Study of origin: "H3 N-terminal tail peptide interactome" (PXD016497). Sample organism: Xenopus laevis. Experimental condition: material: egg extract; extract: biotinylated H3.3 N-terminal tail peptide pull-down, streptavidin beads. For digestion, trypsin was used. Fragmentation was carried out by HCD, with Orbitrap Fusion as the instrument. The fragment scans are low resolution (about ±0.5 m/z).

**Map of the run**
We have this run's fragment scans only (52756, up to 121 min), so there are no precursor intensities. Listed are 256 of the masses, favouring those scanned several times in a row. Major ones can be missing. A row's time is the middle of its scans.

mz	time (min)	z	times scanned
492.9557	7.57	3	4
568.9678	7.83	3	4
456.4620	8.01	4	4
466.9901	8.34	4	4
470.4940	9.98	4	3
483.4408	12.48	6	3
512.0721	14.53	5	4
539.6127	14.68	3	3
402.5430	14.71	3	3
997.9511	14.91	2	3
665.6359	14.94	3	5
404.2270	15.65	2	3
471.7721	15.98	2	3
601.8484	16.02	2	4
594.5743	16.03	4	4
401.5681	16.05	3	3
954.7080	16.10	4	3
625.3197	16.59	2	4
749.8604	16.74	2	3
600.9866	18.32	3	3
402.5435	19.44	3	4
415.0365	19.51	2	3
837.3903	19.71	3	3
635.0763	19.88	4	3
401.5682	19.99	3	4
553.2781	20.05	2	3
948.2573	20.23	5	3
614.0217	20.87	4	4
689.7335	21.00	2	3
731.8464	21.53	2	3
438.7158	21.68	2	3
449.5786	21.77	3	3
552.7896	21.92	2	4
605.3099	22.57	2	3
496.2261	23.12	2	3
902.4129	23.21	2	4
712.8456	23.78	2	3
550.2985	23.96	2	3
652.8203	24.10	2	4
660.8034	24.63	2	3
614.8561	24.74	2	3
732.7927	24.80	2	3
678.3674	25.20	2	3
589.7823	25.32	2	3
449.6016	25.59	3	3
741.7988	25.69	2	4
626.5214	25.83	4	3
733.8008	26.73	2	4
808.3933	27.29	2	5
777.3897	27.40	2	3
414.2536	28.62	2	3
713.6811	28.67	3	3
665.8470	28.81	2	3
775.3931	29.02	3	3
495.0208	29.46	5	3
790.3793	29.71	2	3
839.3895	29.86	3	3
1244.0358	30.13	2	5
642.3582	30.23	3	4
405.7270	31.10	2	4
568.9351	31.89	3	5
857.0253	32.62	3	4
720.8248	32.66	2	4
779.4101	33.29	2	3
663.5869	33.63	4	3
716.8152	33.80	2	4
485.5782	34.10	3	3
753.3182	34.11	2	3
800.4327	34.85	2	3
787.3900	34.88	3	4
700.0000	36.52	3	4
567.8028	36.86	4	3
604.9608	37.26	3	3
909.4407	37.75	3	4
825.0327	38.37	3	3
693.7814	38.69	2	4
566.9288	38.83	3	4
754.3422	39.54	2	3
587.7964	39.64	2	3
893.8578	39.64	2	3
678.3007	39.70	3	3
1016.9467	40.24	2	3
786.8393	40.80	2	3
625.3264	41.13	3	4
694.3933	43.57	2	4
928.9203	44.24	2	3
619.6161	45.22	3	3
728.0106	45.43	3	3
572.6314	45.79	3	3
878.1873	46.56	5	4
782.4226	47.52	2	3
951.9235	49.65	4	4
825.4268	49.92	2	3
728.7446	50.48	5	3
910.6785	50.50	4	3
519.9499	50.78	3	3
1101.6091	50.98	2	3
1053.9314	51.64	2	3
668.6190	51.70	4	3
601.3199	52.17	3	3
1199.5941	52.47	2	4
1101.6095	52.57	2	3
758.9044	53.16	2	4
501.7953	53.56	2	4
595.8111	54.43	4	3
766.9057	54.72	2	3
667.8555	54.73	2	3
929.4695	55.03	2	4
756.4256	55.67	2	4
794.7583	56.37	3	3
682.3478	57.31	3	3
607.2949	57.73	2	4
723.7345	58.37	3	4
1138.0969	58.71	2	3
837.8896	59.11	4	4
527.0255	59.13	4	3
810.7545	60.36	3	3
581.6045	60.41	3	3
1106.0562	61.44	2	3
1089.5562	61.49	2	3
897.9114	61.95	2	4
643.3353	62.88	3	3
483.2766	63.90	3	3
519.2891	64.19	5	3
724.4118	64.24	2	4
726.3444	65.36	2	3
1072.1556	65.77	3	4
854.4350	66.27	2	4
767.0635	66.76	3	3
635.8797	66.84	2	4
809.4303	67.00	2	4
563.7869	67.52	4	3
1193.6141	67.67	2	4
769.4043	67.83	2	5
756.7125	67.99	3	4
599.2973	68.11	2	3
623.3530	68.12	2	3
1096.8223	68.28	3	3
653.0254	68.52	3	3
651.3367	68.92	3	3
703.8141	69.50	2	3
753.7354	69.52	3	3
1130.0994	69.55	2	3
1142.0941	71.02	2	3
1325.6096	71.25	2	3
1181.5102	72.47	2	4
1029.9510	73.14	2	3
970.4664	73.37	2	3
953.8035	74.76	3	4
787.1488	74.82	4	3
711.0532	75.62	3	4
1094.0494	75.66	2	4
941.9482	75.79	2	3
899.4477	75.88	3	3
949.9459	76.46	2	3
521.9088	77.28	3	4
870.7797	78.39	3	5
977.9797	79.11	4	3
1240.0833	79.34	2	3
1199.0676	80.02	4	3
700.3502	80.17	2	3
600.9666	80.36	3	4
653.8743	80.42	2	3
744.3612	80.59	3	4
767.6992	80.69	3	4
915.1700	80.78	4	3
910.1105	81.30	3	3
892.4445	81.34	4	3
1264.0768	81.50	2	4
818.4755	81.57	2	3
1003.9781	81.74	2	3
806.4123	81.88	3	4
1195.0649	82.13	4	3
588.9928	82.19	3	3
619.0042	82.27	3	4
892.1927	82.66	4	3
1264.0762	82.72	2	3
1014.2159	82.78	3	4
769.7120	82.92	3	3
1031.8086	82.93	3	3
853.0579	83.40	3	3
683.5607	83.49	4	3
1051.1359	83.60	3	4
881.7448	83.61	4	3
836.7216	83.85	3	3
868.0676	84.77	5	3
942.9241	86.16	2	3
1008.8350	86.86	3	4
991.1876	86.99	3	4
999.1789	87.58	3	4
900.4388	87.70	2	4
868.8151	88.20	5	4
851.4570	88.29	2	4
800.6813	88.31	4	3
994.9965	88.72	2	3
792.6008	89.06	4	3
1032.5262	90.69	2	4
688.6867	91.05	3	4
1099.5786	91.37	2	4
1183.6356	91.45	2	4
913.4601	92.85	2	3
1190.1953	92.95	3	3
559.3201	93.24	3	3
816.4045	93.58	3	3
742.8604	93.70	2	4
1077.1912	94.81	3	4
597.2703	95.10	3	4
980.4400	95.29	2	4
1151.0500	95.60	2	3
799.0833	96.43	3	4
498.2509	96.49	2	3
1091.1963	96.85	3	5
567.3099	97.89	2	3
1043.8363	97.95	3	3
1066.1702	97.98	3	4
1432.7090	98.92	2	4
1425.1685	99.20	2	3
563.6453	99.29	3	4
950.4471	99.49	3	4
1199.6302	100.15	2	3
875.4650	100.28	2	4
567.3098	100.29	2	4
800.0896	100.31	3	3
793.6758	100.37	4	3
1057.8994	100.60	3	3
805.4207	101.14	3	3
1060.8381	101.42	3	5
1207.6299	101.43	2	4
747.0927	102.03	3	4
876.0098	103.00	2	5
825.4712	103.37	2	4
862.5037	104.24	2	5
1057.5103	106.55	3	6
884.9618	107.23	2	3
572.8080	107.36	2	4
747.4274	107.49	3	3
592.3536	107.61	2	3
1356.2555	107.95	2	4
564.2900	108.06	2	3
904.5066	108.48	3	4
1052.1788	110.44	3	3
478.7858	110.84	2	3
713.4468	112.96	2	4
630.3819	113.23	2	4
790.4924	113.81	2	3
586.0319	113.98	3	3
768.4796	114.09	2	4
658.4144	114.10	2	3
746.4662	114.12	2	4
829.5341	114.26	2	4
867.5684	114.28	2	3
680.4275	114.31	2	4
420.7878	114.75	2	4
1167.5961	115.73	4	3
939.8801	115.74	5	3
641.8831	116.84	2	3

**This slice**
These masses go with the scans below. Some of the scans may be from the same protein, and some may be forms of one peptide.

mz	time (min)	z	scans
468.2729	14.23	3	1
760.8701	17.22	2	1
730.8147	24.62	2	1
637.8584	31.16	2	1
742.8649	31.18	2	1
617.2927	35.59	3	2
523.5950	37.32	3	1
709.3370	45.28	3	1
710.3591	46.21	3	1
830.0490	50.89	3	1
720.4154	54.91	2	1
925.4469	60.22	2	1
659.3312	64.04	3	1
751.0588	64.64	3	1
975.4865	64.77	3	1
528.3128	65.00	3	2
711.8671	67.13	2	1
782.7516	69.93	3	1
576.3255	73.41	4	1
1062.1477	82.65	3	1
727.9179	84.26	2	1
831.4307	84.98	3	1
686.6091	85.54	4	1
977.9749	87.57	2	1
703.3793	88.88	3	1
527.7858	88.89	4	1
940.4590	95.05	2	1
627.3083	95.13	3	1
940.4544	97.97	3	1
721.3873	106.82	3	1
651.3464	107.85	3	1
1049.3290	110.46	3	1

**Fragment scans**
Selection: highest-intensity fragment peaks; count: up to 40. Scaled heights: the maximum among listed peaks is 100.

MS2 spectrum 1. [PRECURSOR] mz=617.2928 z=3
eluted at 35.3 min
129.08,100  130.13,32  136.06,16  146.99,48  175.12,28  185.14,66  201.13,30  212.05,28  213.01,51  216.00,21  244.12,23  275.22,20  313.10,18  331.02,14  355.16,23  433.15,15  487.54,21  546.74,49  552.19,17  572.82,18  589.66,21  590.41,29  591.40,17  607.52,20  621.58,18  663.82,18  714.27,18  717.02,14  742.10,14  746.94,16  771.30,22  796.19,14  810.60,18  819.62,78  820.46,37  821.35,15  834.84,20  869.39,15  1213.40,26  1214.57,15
Best hit: no peptide assigned

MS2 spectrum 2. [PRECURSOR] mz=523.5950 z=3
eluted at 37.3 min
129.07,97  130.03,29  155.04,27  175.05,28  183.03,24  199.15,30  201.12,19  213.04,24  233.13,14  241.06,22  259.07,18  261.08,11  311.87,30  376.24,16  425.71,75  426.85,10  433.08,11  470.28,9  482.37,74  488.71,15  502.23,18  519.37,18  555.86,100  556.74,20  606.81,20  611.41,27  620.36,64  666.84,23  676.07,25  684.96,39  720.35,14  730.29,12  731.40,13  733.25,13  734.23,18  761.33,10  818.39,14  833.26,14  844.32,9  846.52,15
Best hit: EAEEFIVEQYRR
Estimated confidence: confident, 99%
Protein: Maternal DNA replication licensing factor mcm6 (mmcm6, Q5FWY4)
Peak assignments: y1 = 175.05, b2-H2O = 183.03, b2 = 201.12, y4++ = 311.87, y5++ = 376.24, y6++ = 425.71, y7++ = 482.37, y8++ = 555.86, y9++ = 620.36, y10++ = 684.96, y11++ = 720.35, b7 = 818.39

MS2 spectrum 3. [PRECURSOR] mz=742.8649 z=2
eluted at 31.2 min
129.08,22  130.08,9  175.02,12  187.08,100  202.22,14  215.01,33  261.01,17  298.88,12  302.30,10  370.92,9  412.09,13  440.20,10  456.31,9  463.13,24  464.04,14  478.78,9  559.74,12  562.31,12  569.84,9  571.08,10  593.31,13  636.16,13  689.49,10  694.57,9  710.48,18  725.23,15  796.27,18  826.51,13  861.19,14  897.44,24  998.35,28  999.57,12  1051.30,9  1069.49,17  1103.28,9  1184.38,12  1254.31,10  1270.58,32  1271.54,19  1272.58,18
Best hit: TLSNATTSFVSDNK
Estimated confidence: confident, 99%
Protein: Uncharacterized protein LOC779237 isoform X1 (cyria.S, A0A8J0VE25)
Peak assignments: y1-H2O = 129.08, a2 = 187.08, b2 = 215.01, y2 = 261.01, b3 = 302.30, y4 = 463.13, y5 = 562.31, b6-NH3 = 571.08, b7 = 689.49, y7 = 796.27, y8 = 897.44, y9 = 998.35, y10 = 1069.49, y12 = 1270.58, y12 isotope = 1271.54

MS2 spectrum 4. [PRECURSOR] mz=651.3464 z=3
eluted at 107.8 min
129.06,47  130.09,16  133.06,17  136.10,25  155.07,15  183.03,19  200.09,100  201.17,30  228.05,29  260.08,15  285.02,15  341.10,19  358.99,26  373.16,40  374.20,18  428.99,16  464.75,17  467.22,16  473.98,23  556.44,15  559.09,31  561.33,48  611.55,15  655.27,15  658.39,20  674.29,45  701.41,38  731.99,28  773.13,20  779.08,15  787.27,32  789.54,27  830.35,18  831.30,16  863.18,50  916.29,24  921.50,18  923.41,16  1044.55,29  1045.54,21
Best hit: NIFDFSALKELLSGQNR
Estimated confidence: confident, 99%
Protein: EF-hand calcium-binding domain-containing protein 7 (XELAEV_18022995mg, A0A974D485)
Peak assignments: a2 = 200.09, b2 = 228.05, y4 = 473.98, y5 = 561.33, y12++ = 658.39, y6 = 674.29, y13++ = 731.99, y7 = 787.27, y14++ = 789.54, y15++ = 863.18, y8 = 916.29, y9 = 1044.55, y9 isotope = 1045.54

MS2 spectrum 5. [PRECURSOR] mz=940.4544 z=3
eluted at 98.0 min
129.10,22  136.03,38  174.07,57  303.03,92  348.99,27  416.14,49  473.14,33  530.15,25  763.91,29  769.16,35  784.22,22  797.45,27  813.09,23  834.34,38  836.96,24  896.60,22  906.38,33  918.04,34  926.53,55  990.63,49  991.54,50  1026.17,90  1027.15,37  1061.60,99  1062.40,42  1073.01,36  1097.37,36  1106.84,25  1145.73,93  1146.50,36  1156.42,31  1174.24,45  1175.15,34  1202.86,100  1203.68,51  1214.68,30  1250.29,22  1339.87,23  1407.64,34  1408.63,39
Best hit: (+42.01)-MELGGPAAAGDTDIAGQQLFKDELSDK
Estimated confidence: fairly confident, 90%
Protein: Maternal DNA replication licensing factor mcm6 (mmcm6, Q5FWY4)
Peak assignments: y1-H2O = 129.10, b1 = 174.07, b2 = 303.03, y3 = 348.99, b3 = 416.14, b4 = 473.14, b5 = 530.15, y22+++ = 763.91, b8 = 769.16, y7 = 834.34, y18++ = 990.63, y19++ = 1026.17, y20++ = 1061.60, y21++ = 1097.37, y22++ = 1145.73, y23++ = 1174.24, y24++ = 1202.86, y25-H2O++ = 1250.29, y12 = 1407.64

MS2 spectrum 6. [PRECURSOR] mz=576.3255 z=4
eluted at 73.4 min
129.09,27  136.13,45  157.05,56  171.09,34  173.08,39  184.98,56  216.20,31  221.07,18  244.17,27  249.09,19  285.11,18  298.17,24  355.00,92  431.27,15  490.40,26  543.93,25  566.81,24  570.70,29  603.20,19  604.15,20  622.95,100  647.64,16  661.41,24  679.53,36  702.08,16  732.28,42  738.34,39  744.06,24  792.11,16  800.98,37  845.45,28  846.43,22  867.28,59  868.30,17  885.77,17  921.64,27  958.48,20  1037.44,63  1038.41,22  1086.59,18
Best hit: ALLYAAVNELSAGALLADDRKK
Estimated confidence: confident, 99%
Protein: Tetratricopeptide repeat protein 37 (ttc37, Q6DFB8)
Peak assignments: y1-H2O = 129.09, imm Y = 136.13, a2 = 157.05, b2 = 184.98, y3++ = 216.20, b3 = 298.17, y3 = 431.27, y10++ = 543.93, b6 = 603.20, y12++ = 622.95, y5 = 661.41, y13++ = 679.53, y6 = 732.28, y14++ = 744.06, y15-H2O++ = 792.11, y15++ = 800.98, y7 = 845.45, y17++ = 885.77, y18++ = 921.64, y8 = 958.48, y10 = 1086.59

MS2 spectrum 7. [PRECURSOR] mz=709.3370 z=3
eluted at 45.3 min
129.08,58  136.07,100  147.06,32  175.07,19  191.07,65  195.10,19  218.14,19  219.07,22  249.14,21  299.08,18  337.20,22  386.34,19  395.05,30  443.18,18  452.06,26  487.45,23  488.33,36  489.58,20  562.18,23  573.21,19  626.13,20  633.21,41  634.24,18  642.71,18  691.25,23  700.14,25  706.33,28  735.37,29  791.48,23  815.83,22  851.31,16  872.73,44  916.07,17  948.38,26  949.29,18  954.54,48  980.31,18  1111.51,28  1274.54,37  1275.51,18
Best hit: AFYYLGHYYSEVAGDKSR
Estimated confidence: confident, 99%
Protein: Tetratricopeptide repeat protein 37 (ttc37, Q6DFB8)
Peak assignments: imm Y = 136.07, y1 = 175.07, a2 = 191.07, b2 = 219.07, y5 = 562.18, y6 or b10++ = 633.21, y12++ = 706.33, y14++ = 791.48, y15++ = 872.73, y9 = 948.38, y9 isotope = 949.29, y16++ = 954.54, y10 = 1111.51, y11 = 1274.54, y11 isotope = 1275.51

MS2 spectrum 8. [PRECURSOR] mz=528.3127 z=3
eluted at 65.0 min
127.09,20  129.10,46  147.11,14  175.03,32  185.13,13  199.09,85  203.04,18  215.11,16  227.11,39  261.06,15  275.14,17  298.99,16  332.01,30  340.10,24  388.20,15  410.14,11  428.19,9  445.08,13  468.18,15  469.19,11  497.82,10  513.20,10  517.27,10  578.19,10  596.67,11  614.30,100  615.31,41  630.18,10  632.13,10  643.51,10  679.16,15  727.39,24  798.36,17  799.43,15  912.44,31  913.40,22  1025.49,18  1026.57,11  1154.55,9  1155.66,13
Best hit: IIAMELNALPELKK
Estimated confidence: confident, 99%
Protein: Leucine--tRNA ligase, cytoplasmic (lars1.L, Q6AX83)
Peak assignments: y1-H2O = 129.10, y1 = 147.11, a2 = 199.09, b4++ = 215.11, b2 = 227.11, y2 = 275.14, y3 = 388.20, y9++ = 513.20, y4 = 517.27, y10++ = 578.19, y5 = 614.30, y5 isotope = 615.31, y11++ = 643.51, y12++ = 679.16, y6 = 727.39, y7 = 798.36, y8 = 912.44, y8 isotope = 913.40, y9 = 1025.49, y9 isotope = 1026.57, y10 = 1154.55

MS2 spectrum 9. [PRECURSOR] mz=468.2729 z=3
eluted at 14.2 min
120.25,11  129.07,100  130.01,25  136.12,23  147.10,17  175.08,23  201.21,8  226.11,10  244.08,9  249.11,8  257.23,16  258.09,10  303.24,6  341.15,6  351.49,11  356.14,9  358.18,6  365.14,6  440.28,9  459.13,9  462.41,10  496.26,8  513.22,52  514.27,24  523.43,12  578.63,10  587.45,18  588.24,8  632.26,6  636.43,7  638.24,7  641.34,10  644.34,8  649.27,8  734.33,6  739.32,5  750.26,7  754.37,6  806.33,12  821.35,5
Best hit: KEDLYIKPIQR
Estimated confidence: tentative, 50%
Close rivals: KEDLYLKPIQR, tentative, 50%
Mass alone cannot separate the I and L versions.
Protein: Elongation factor 2 (eef2.1.L, Q7ZXP8)
Peak assignments (top candidate): imm Y = 136.12, y1 = 175.08, b4++ = 244.08, y4++ = 257.23, y2 = 303.24, b3-NH3 = 356.14, y7++ = 459.13, prec-H2O+++ = 462.41, y4-NH3 = 496.26, y4 = 513.22, y4 isotope = 514.27, b5-NH3 = 632.26, y5 = 641.34, b5 = 649.27, y6 = 754.37

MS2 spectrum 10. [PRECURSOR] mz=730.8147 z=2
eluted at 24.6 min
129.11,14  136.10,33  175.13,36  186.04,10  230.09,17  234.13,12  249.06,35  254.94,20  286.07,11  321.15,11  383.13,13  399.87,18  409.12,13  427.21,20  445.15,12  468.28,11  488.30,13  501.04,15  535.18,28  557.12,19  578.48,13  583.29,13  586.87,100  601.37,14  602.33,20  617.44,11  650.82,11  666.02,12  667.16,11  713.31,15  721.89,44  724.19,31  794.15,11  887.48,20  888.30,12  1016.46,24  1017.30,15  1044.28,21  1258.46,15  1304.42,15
Best hit: (+42.01)-MDREYGSYNQR
Estimated confidence: confident, 99%
Protein: DBIRD complex subunit ZNF326 (znf326, A2RV70)
Peak assignments: imm Y = 136.10, y1 = 175.13, y2-NH3 = 286.07, b3-H2O = 427.21, b3 = 445.15, b4-NH3 = 557.12, y9++ = 586.87, prec-H2O++ = 721.89, y6 = 724.19, b6 = 794.15, y7 = 887.48, y7 isotope = 888.30, y8 = 1016.46, y8 isotope = 1017.30, b8 = 1044.28

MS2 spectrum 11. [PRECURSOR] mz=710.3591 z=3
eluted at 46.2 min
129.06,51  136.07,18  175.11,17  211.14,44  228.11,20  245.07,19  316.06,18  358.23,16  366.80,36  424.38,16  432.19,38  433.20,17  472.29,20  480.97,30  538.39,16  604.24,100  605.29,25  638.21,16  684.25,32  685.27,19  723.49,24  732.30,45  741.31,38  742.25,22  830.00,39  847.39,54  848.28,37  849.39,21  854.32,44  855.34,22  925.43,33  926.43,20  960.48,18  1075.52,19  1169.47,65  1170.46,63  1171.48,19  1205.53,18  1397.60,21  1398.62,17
Best hit: ARPFPDGLAEDIDKGDVSAR
Estimated confidence: confident, 99%
Protein: Elongation factor 2 (eef2.1.L, Q7ZXP8)
Peak assignments: y1 = 175.11, b2 = 228.11, y3-NH3 = 316.06, y7++ = 366.80, y8++ = 424.38, y4 = 432.19, b4 = 472.29, y9++ = 480.97, y10++ = 538.39, y6 = 604.24, y6 isotope = 605.29, y12++ = 638.21, b6 = 684.25, y14++ = 723.49, y7 = 732.30, b7 = 741.31, b7 isotope = 742.25, y8 = 847.39, y8 isotope = 848.28, b8 = 854.32, b8 isotope = 855.34, b9 = 925.43, b9 isotope = 926.43, y9 = 960.48, y10 = 1075.52, b11 = 1169.47, b13 = 1397.60, b13 isotope = 1398.62

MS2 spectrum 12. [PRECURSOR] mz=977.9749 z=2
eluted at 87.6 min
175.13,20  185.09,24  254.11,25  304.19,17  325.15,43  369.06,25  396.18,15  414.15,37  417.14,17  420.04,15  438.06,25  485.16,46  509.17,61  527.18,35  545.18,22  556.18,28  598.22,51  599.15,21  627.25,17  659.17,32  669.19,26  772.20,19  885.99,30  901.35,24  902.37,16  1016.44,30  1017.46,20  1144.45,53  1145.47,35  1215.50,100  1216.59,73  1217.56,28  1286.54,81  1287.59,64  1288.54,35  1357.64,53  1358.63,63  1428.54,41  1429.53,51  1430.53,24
Best hit: (+42.01)-AAPSSAAAAAQDELNQLER
Estimated confidence: confident, 99%
Protein: LOC100037132 protein (ecpas.L, A2RV60)
Peak assignments: y1 = 175.13, b2 = 185.09, a3 = 254.11, y2 = 304.19, b4 = 369.06, y3 = 417.14, b5-H2O = 438.06, b6-H2O = 509.17, b6 = 527.18, y4 = 545.18, b7 = 598.22, b7 isotope = 599.15, y5 = 659.17, b8 = 669.19, y6 = 772.20, y17++ = 885.99, y7 = 901.35, y7 isotope = 902.37, y8 = 1016.44, y8 isotope = 1017.46, y9 = 1144.45, y9 isotope = 1145.47, y10 = 1215.50, y10 isotope = 1216.59, y11 = 1286.54, y11 isotope = 1287.59, y12 = 1357.64, y13 = 1428.54

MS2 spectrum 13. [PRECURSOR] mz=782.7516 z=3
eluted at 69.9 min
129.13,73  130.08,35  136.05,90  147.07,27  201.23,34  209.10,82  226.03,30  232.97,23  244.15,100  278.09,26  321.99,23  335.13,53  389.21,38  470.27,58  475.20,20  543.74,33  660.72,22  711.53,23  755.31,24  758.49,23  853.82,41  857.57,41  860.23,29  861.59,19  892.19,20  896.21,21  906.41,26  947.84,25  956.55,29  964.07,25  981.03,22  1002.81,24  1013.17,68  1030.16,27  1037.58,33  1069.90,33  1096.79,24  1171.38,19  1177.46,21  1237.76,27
Best hit: AHILTALAIIEYNRGEFDTAK
Estimated confidence: fairly confident, 90%
Protein: Tetratricopeptide repeat protein 37 (ttc37, Q6DFB8)
Peak assignments: y1-H2O = 129.13, imm Y = 136.05, y1 = 147.07, b2 = 209.10, b3 = 321.99, y15-H2O++ = 861.59, y8-NH3 or y16++ = 906.41, y17++ = 956.55, y18++ = 1013.17, y9 = 1037.58, y19++ = 1069.90

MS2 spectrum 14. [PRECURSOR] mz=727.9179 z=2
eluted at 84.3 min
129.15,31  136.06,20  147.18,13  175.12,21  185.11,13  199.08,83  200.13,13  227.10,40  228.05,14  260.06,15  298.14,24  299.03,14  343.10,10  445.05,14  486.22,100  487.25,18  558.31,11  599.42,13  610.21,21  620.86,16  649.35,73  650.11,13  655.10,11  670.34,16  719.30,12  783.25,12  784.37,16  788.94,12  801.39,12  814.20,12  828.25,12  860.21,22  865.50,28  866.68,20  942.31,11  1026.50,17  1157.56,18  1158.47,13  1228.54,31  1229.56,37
Against scan 8, this peptide measures about 128.10 Da lighter. Recurring here: scan 8's b2 and y1. Shifted by that mass: scan 8's y3 to 260.06 (y2 here), y5 to 486.22 (y4 here), y6 to 599.42 (y5 here), y7 to 670.34 (y6 here), y8 to 784.37 (y7 here).
Best hit: IIAMELNALPELK
Estimated confidence: confident, 99%
Protein: Leucine--tRNA ligase, cytoplasmic (lars1.L, Q6AX83)
Peak assignments: y1-H2O = 129.15, y1 = 147.18, a2 = 199.08, b2 = 227.10, y2 = 260.06, b3 = 298.14, y4 = 486.22, y4 isotope = 487.25, b5 = 558.31, y5 = 599.42, y6 = 670.34, y7 = 784.37, y9 = 1026.50, y10 = 1157.56, y10 isotope = 1158.47, y11 = 1228.54

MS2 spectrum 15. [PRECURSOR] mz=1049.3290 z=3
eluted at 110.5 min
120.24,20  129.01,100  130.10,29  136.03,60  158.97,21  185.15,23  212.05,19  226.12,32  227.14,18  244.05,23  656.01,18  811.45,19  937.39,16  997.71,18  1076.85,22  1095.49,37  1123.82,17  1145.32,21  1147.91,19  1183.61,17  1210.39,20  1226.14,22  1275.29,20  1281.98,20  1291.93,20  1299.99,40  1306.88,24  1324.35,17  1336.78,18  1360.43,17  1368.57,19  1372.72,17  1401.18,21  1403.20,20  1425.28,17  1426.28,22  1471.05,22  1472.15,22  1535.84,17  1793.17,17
Best hit: unassigned

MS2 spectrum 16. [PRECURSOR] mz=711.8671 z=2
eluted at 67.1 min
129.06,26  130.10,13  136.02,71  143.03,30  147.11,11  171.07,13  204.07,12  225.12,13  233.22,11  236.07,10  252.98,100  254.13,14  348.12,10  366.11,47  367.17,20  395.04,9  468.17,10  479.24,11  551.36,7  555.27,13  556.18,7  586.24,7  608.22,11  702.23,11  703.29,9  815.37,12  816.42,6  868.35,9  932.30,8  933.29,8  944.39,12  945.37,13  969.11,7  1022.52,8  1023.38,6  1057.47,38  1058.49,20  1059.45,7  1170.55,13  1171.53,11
Best hit: DHILEIFSTYGK
Estimated confidence: confident, 99%
Protein: RNA-binding protein with serine-rich domain 1-A (rnps1-a, Q5XG24) (or a close relative)
Peak assignments: y1-H2O = 129.06, imm Y = 136.02, y1 = 147.11, y2 = 204.07, a2 = 225.12, b2 = 252.98, b3-H2O = 348.12, b3 = 366.11, y3 = 367.17, y4 = 468.17, b4 = 479.24, y5 = 555.27, y10++ = 586.24, b5 = 608.22, y6 = 702.23, y7 = 815.37, y7 isotope = 816.42, b7 = 868.35, y8 = 944.39, y9 = 1057.47, y9 isotope = 1058.49, y10 = 1170.55, y10 isotope = 1171.53

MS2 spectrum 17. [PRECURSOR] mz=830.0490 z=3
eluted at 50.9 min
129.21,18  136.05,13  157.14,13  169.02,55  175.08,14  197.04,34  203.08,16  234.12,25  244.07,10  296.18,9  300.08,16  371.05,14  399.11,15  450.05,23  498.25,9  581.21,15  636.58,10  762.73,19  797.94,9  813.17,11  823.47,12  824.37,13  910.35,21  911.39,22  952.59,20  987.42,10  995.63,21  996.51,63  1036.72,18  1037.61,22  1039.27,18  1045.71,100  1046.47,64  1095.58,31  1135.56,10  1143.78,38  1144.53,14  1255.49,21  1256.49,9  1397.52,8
Best hit: SDPVVSYRETVSEESNQMCLSK
Estimated confidence: confident, 99%
Protein: a variant or close relative of Elongation factor 2 (eef2.1.L, Q7ZXP8)
Peak assignments: imm Y = 136.05, a2 = 175.08, b2 = 203.08, y2 = 234.12, b3 = 300.08, b4 = 399.11, y4 = 450.05, b5 = 498.25, y5 = 581.21, y20+++ = 762.73, y7 = 823.47, y8 = 910.35, y16++ = 952.59, y17-NH3++ or y17-H2O++ = 987.42, y9 = 1039.27, y18++ = 1045.71, y20++ = 1143.78, y11 = 1255.49, y11 isotope = 1256.49

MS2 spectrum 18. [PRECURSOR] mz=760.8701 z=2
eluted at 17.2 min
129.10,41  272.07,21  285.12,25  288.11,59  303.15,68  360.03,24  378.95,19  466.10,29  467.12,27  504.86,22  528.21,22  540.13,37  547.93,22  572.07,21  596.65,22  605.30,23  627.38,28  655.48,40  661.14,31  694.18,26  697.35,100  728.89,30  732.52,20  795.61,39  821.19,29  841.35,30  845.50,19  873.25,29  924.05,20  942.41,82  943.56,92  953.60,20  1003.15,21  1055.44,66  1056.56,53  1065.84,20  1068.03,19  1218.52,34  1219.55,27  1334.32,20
Best hit: SSQYLTETAHDLR
Estimated confidence: confident, 99%
Protein: Leucine--tRNA ligase, cytoplasmic (lars1.L, Q6AX83)
Peak assignments: b3-H2O = 285.12, y2 = 288.11, b3 = 303.15, b4 = 466.10, y9++ = 528.21, y4 = 540.13, y6-H2O = 694.18, y7 = 841.35, y8 = 942.41, y9 = 1055.44, y9 isotope = 1056.56, y10 = 1218.52, y10 isotope = 1219.55

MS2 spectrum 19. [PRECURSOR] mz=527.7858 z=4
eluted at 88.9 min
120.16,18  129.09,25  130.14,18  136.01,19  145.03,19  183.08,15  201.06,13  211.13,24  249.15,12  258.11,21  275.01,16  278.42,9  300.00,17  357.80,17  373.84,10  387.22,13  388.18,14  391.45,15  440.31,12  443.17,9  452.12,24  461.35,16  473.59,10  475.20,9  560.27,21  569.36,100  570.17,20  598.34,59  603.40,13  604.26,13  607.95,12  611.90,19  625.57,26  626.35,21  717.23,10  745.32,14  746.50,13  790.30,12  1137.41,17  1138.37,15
Best hit: KDRFQDMTDILFPLIQK
Estimated confidence: confident, 99%
Protein: LOC100037132 protein (ecpas.L, A2RV60)
Peak assignments: b3++ = 201.06, y2-NH3 = 258.11, y2 = 275.01, y3 = 388.18, b7++ = 461.35, b9-H2O++ = 560.27, b9++ = 569.36, y5 = 598.34, b10++ = 625.57, y12++ = 717.23, y6 = 745.32, b6 = 790.30, b9 = 1137.41, b9 isotope = 1138.37

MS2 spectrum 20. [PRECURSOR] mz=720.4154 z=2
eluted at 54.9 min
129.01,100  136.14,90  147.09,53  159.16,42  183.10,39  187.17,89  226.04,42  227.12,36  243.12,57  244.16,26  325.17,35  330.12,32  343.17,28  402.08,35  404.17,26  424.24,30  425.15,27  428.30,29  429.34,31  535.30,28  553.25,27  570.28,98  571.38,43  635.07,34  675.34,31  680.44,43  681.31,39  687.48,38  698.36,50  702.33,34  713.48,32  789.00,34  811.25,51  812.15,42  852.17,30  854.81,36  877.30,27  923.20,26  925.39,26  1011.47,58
Best hit: no reliable match

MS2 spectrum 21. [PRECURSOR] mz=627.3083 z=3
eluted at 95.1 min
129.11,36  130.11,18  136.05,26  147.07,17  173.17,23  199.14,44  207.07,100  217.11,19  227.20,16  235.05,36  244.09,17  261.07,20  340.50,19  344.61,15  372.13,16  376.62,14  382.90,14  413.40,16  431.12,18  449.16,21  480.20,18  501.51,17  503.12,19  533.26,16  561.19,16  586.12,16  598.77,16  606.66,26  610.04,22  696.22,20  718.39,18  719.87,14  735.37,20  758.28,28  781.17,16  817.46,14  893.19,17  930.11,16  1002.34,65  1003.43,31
Best hit: SFITTDVNPFYDSFVK
Estimated confidence: fairly confident, 90%
Protein: Leucine--tRNA ligase, cytoplasmic (lars1.L, Q6AX83)
Peak assignments: y1-H2O = 129.11, imm Y = 136.05, y1 = 147.07, a2 = 207.07, b2-H2O = 217.11, b2 = 235.05, b4 = 449.16, y4 = 480.20, b13-H2O++ = 735.37, y6 = 758.28, y8 = 1002.34, y8 isotope = 1003.43

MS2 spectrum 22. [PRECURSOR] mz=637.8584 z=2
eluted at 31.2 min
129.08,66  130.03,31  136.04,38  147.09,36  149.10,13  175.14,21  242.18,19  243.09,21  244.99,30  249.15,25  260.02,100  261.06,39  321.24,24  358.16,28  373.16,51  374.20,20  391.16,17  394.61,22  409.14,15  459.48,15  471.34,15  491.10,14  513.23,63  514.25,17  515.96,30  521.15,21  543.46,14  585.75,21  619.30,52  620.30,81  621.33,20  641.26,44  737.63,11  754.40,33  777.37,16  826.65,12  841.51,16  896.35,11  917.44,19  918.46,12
Best hit: EDLYIKPIQR
Estimated confidence: tentative, 50%
Close rivals: EDLYLKPIQR, tentative, 50%
Mass alone cannot separate the I and L versions.
Protein: Elongation factor 2 (eef2.1.L, Q7ZXP8)
Peak assignments (top candidate): imm Y = 136.04, y1 = 175.14, b2 = 244.99, y5++ = 321.24, b3 = 358.16, y7++ = 459.48, y4 = 513.23, y4 isotope = 514.25, y8++ = 515.96, b4 = 521.15, y5 = 641.26, y6 = 754.40, y7 = 917.44, y7 isotope = 918.46

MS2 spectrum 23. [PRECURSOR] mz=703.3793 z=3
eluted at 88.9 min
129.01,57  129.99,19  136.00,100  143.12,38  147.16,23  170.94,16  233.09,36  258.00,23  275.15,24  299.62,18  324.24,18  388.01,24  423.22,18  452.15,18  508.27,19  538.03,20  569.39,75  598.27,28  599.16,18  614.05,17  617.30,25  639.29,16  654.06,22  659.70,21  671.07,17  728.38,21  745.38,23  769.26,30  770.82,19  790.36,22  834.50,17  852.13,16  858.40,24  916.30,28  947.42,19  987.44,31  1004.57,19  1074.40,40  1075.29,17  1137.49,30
Same neutral mass as scan 19, at another charge and at about the same time. The peaks in common include that scan's b6, b9, b9++, y2, y3, y5 and y6.
Best hit: KDRFQDMTDILFPLIQK
Estimated confidence: confident, 99%
Protein: LOC100037132 protein (ecpas.L, A2RV60)
Peak assignments: y1-H2O = 129.01, y1 = 147.16, y2 = 275.15, y5++ = 299.62, y3 = 388.01, b9++ = 569.39, y5 = 598.27, y11++ = 659.70, y6-NH3 = 728.38, y6 = 745.38, b6 = 790.36, b14-H2O++ = 852.13, y7 = 858.40, b9 = 1137.49

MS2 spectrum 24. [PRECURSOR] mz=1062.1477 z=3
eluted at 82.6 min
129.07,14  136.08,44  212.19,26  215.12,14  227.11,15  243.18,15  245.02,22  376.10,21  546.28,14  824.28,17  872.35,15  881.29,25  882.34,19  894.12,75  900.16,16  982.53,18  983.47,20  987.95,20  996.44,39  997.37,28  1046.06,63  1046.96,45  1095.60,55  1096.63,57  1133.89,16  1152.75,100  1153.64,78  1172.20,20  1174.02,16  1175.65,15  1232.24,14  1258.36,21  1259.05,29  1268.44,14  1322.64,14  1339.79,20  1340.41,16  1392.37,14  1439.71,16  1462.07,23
Best hit: TMDDTKETGEDAAEDRILVVNPNYMLED
Estimated confidence: fairly confident, 90%
Protein: Maternal DNA replication licensing factor mcm6 (mmcm6, Q5FWY4)
Peak assignments: imm Y = 136.08, b2-H2O = 215.12, y2-H2O = 245.02, y3 = 376.10, b5-H2O = 546.28, y7 = 881.29, b18++ = 996.44, b19++ = 1046.06, b20++ = 1095.60, b21++ = 1152.75, y21-NH3++ or y21-H2O++ = 1174.02, y10-H2O = 1175.65, b23++ = 1258.36, b24++ = 1339.79, b26++ = 1462.07

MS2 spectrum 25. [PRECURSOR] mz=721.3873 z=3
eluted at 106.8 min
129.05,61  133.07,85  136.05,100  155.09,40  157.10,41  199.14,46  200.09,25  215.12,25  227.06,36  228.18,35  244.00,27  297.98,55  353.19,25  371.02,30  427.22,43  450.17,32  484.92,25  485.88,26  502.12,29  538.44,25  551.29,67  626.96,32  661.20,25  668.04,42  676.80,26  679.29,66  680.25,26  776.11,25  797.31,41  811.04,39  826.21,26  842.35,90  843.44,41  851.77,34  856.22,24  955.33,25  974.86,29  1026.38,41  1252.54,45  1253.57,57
Best hit: ALLELQLEPEALYQTFQR
Estimated confidence: confident, 99%
Protein: Elongation factor 2 (eef2.1.L, Q7ZXP8)
Peak assignments: imm Y = 136.05, a2 = 157.10, b4 = 427.22, y3 = 450.17, y4 = 551.29, y10++ = 626.96, y5-H2O or b12++ = 661.20, y5 = 679.29, y5 isotope = 680.25, y6 = 842.35, y6 isotope = 843.44, y7 = 955.33, y8 = 1026.38, y10 = 1252.54

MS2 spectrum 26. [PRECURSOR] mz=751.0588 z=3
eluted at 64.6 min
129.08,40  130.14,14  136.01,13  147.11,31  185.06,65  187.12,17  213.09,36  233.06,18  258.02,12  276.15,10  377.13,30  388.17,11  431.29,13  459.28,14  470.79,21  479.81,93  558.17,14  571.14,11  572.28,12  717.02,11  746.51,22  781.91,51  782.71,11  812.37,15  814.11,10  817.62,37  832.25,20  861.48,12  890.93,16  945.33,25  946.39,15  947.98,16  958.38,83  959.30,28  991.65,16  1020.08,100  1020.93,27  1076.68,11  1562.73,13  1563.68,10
Best hit: VIGSNFAPTVERDEFLVTEK
Estimated confidence: confident, 99%
Protein: Gamma-tubulin complex component 3 homolog (tubgcp3, O73787)
Peak assignments: y1-H2O = 129.08, y1 = 147.11, a2 = 185.06, b2 = 213.09, y2-H2O = 258.02, y2 = 276.15, y3 = 377.13, y4-NH3 = 459.28, b11++ = 558.17, y5-NH3 = 572.28, y13++ = 781.91, y14++ = 817.62, b15++ = 832.25, y15++ = 890.93, y16++ = 947.98, y17++ = 991.65, y18++ = 1020.08, y19++ = 1076.68, y13 = 1562.73, y13 isotope = 1563.68

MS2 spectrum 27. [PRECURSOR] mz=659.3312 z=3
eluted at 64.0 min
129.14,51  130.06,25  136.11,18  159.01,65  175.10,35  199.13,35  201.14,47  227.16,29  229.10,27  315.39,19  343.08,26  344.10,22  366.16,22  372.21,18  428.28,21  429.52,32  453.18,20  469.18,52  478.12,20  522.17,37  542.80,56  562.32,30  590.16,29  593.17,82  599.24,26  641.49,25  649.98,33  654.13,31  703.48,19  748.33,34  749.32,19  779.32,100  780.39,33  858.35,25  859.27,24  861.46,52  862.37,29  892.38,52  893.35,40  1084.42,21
Best hit: DIHSHPGNPELWAFLSR
Estimated confidence: confident, 99%
Protein: Tetratricopeptide repeat protein 37 (ttc37, Q6DFB8)
Peak assignments: imm W = 159.01, y1 = 175.10, a2 = 201.14, b4++ = 227.16, b2 = 229.10, b3 = 366.16, b8++ = 429.52, b4 = 453.18, b9-H2O++ = 469.18, b9++ = 478.12, y4 = 522.17, b10++ = 542.80, b5 = 590.16, y5 = 593.17, b11++ = 599.24, y6 = 779.32, y6 isotope = 780.39, b8 or b15++ = 858.35, y7 = 892.38, b10 = 1084.42

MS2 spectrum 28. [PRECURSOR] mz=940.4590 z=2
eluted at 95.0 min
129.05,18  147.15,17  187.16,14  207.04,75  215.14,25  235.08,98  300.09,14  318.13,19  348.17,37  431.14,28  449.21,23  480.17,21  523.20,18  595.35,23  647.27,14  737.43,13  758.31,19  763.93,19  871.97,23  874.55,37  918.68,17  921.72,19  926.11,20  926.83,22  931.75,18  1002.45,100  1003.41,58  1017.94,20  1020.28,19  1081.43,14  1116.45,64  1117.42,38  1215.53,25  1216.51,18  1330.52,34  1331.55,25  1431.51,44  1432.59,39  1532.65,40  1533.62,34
The same neutral mass as scan 21, at another charge and at about the same time. Shared peaks include scan 21's b2, b4, y1, y4, y6 and y8.
Best hit: SFITTDVNPFYDSFVK
Estimated confidence: confident, 99%
Protein: Leucine--tRNA ligase, cytoplasmic (lars1.L, Q6AX83)
Peak assignments: y1-H2O = 129.05, y1 = 147.15, a2 = 207.04, b2 = 235.08, b3 = 348.17, b4-H2O = 431.14, b4 = 449.21, y4 = 480.17, y5 = 595.35, b6-H2O = 647.27, y6 = 758.31, y8 = 1002.45, y8 isotope = 1003.41, y9 = 1116.45, y9 isotope = 1117.42, y10 = 1215.53, y10 isotope = 1216.51, y11 = 1330.52, y11 isotope = 1331.55, y12 = 1431.51, y12 isotope = 1432.59, y13 = 1532.65, y13 isotope = 1533.62

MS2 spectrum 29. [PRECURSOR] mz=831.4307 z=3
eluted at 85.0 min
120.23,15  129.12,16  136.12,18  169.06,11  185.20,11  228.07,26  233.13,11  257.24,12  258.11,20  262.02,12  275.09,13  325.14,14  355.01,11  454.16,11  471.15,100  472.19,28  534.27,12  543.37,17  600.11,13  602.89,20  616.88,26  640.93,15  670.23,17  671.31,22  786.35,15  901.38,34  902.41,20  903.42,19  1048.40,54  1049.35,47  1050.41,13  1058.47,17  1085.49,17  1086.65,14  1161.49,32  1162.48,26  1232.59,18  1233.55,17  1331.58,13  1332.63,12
Best hit: INSGGKLPNFGFVIFDDAEPVQK
Estimated confidence: confident, 99%
Protein: Ras GTPase-activating protein-binding protein 1 isoform X1 (g3bp1.S, A0A8J0UMJ8)
Peak assignments: y1-H2O or y2-H2O++ = 129.12, b2 = 228.07, y2-NH3 = 258.11, y2 = 275.09, b4-NH3 = 355.01, y4-NH3 = 454.16, y4 = 471.15, y4 isotope = 472.19, b11-H2O++ = 534.27, b11++ = 543.37, b12++ = 616.88, b7 = 670.23, y6 = 671.31, y7 = 786.35, y8 = 901.38, y8 isotope = 902.41, y9 = 1048.40, b11 = 1085.49, b11 isotope = 1086.65, y10 = 1161.49, y10 isotope = 1162.48, b12 = 1232.59, b13 = 1331.58, b13 isotope = 1332.63

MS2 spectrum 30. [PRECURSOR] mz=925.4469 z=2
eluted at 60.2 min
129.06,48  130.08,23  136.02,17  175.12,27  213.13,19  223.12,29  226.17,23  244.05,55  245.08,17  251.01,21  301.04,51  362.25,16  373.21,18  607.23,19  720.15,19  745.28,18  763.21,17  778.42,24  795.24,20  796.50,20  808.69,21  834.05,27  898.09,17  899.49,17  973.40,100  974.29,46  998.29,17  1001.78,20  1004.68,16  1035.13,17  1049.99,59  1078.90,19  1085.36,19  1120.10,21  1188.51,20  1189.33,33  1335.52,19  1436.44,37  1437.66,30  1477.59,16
Best hit: NEGITFSQPLVEDDTGK
Estimated confidence: confident, 99%
Protein: Protein downstream neighbor of son homolog (donson, Q5U4U4)
Peak assignments: y1-H2O = 129.06, b2 = 244.05, b3 = 301.04, y7-H2O = 745.28, y7 = 763.21, y9 = 973.40, y9 isotope = 974.29, y11 = 1188.51, y12 = 1335.52, y13 = 1436.44

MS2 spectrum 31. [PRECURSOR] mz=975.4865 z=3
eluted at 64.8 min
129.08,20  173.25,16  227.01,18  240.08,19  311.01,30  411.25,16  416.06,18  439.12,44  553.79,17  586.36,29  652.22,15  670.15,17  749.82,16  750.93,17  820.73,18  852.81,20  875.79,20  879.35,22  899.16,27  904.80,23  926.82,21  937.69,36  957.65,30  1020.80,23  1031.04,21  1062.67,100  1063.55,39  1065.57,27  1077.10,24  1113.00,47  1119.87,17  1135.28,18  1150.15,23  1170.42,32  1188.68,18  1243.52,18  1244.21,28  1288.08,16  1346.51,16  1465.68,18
Best hit: (-17.03)-QQAQFTNPETPGYVGFANLPNQVHRK
Estimated confidence: fairly confident, 90%
Protein: Septin-2A (sept2-a, Q9DE33) (or a close relative)
Peak assignments: y1-H2O = 129.08, b2 = 240.08, b3 = 311.01, a4 = 411.25, b4 = 439.12, b5 = 586.36, b6-NH3 = 670.15, y16++ = 899.16, b25+++ = 926.82, y19++ = 1062.67, y20++ = 1119.87, y21++ = 1170.42, y22++ or b23++ = 1243.52

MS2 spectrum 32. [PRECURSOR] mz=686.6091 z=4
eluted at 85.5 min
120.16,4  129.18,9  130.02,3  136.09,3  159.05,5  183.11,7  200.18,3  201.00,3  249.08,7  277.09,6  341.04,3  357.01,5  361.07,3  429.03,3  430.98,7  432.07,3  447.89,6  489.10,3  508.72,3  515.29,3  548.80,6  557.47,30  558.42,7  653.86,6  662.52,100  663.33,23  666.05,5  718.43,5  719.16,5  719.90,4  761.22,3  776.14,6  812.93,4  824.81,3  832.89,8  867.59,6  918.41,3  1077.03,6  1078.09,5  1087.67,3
Best hit: FEWKPDFENNLPLPLAESTIARR
Estimated confidence: fairly confident, 90%
Protein: Anillin (LOC108714167, A0A8J1MYX5)
Peak assignments: imm W = 159.05, a2 = 249.08, b2 = 277.09, y4 = 515.29, y10++ = 557.47, y12++ = 662.52, y13++ = 719.16, y14++ = 776.14, y15++ = 832.89, y19++ = 1077.03

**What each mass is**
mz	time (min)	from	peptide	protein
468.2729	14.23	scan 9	KEDLYIKPIQR (I or L uncertain)	eef2.1.L
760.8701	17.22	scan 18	SSQYLTETAHDLR	lars1.L
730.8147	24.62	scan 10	(+42.01)-MDREYGSYNQR	znf326
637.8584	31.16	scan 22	EDLYIKPIQR (I or L uncertain)	eef2.1.L
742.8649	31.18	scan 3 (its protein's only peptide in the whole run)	TLSNATTSFVSDNK	cyria.S (rests on one peptide)
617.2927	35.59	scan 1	unlabelled	-
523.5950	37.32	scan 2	EAEEFIVEQYRR	mmcm6
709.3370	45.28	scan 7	AFYYLGHYYSEVAGDKSR	ttc37
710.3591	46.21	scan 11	ARPFPDGLAEDIDKGDVSAR	eef2.1.L
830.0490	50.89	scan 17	SDPVVSYRETVSEESNQMCLSK	a variant or close relative of eef2.1.L
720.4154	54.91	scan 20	unlabelled	-
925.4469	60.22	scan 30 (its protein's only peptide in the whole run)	NEGITFSQPLVEDDTGK	donson (rests on one peptide)
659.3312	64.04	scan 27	DIHSHPGNPELWAFLSR	ttc37
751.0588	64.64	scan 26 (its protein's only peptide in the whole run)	VIGSNFAPTVERDEFLVTEK	tubgcp3 (rests on one peptide)
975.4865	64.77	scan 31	(-17.03)-QQAQFTNPETPGYVGFANLPNQVHRK	sept2-a (or a close relative)
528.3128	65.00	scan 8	IIAMELNALPELKK	lars1.L
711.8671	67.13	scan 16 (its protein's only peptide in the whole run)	DHILEIFSTYGK	rnps1-a (or a close relative) (rests on one peptide)
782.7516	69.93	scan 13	AHILTALAIIEYNRGEFDTAK	ttc37
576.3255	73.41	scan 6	ALLYAAVNELSAGALLADDRKK	ttc37
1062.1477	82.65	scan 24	TMDDTKETGEDAAEDRILVVNPNYMLED	mmcm6
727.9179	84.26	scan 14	IIAMELNALPELK	lars1.L
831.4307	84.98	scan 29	INSGGKLPNFGFVIFDDAEPVQK	g3bp1.S
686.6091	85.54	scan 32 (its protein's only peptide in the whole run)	FEWKPDFENNLPLPLAESTIARR	Anillin (A0A8J1MYX5) (rests on one peptide)
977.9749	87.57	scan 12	(+42.01)-AAPSSAAAAAQDELNQLER	ecpas.L
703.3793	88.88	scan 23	KDRFQDMTDILFPLIQK	ecpas.L
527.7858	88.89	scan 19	KDRFQDMTDILFPLIQK	ecpas.L
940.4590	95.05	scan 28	SFITTDVNPFYDSFVK	lars1.L
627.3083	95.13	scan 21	SFITTDVNPFYDSFVK	lars1.L
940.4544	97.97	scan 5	(+42.01)-MELGGPAAAGDTDIAGQQLFKDELSDK	mmcm6
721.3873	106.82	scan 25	ALLELQLEPEALYQTFQR	eef2.1.L
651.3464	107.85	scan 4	NIFDFSALKELLSGQNR	EF-hand calcium-binding domain-containing protein 7 (A0A974D485)
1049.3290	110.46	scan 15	unlabelled	-

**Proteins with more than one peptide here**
- Scans 2, 5 and 24: 3 peptides of Maternal DNA replication licensing factor mcm6 (mmcm6, Q5FWY4). These scans cover residues 1-27, 591-602 and 794-821 of its 821 residues.
- Scans 6, 7, 13 and 27: 4 peptides of Tetratricopeptide repeat protein 37 (ttc37, Q6DFB8). These scans cover residues 495-512, 1088-1108, 1185-1201 and 1232-1253 of its 1564 residues.
- Scans 8, 14, 18, 21 and 28: 4 peptides of Leucine--tRNA ligase, cytoplasmic (lars1.L, Q6AX83). These scans cover residues 206-221, 900-912 and 973-986 of its 1178 residues.
- Scans 9, 11, 17, 22 and 25: 5 peptides of Elongation factor 2 (eef2.1.L, Q7ZXP8) or of its close relatives.
- Scans 12, 19 and 23: 2 peptides of LOC100037132 protein (ecpas.L, A2RV60). These scans cover residues 2-20 and 1653-1669 of its 1851 residues.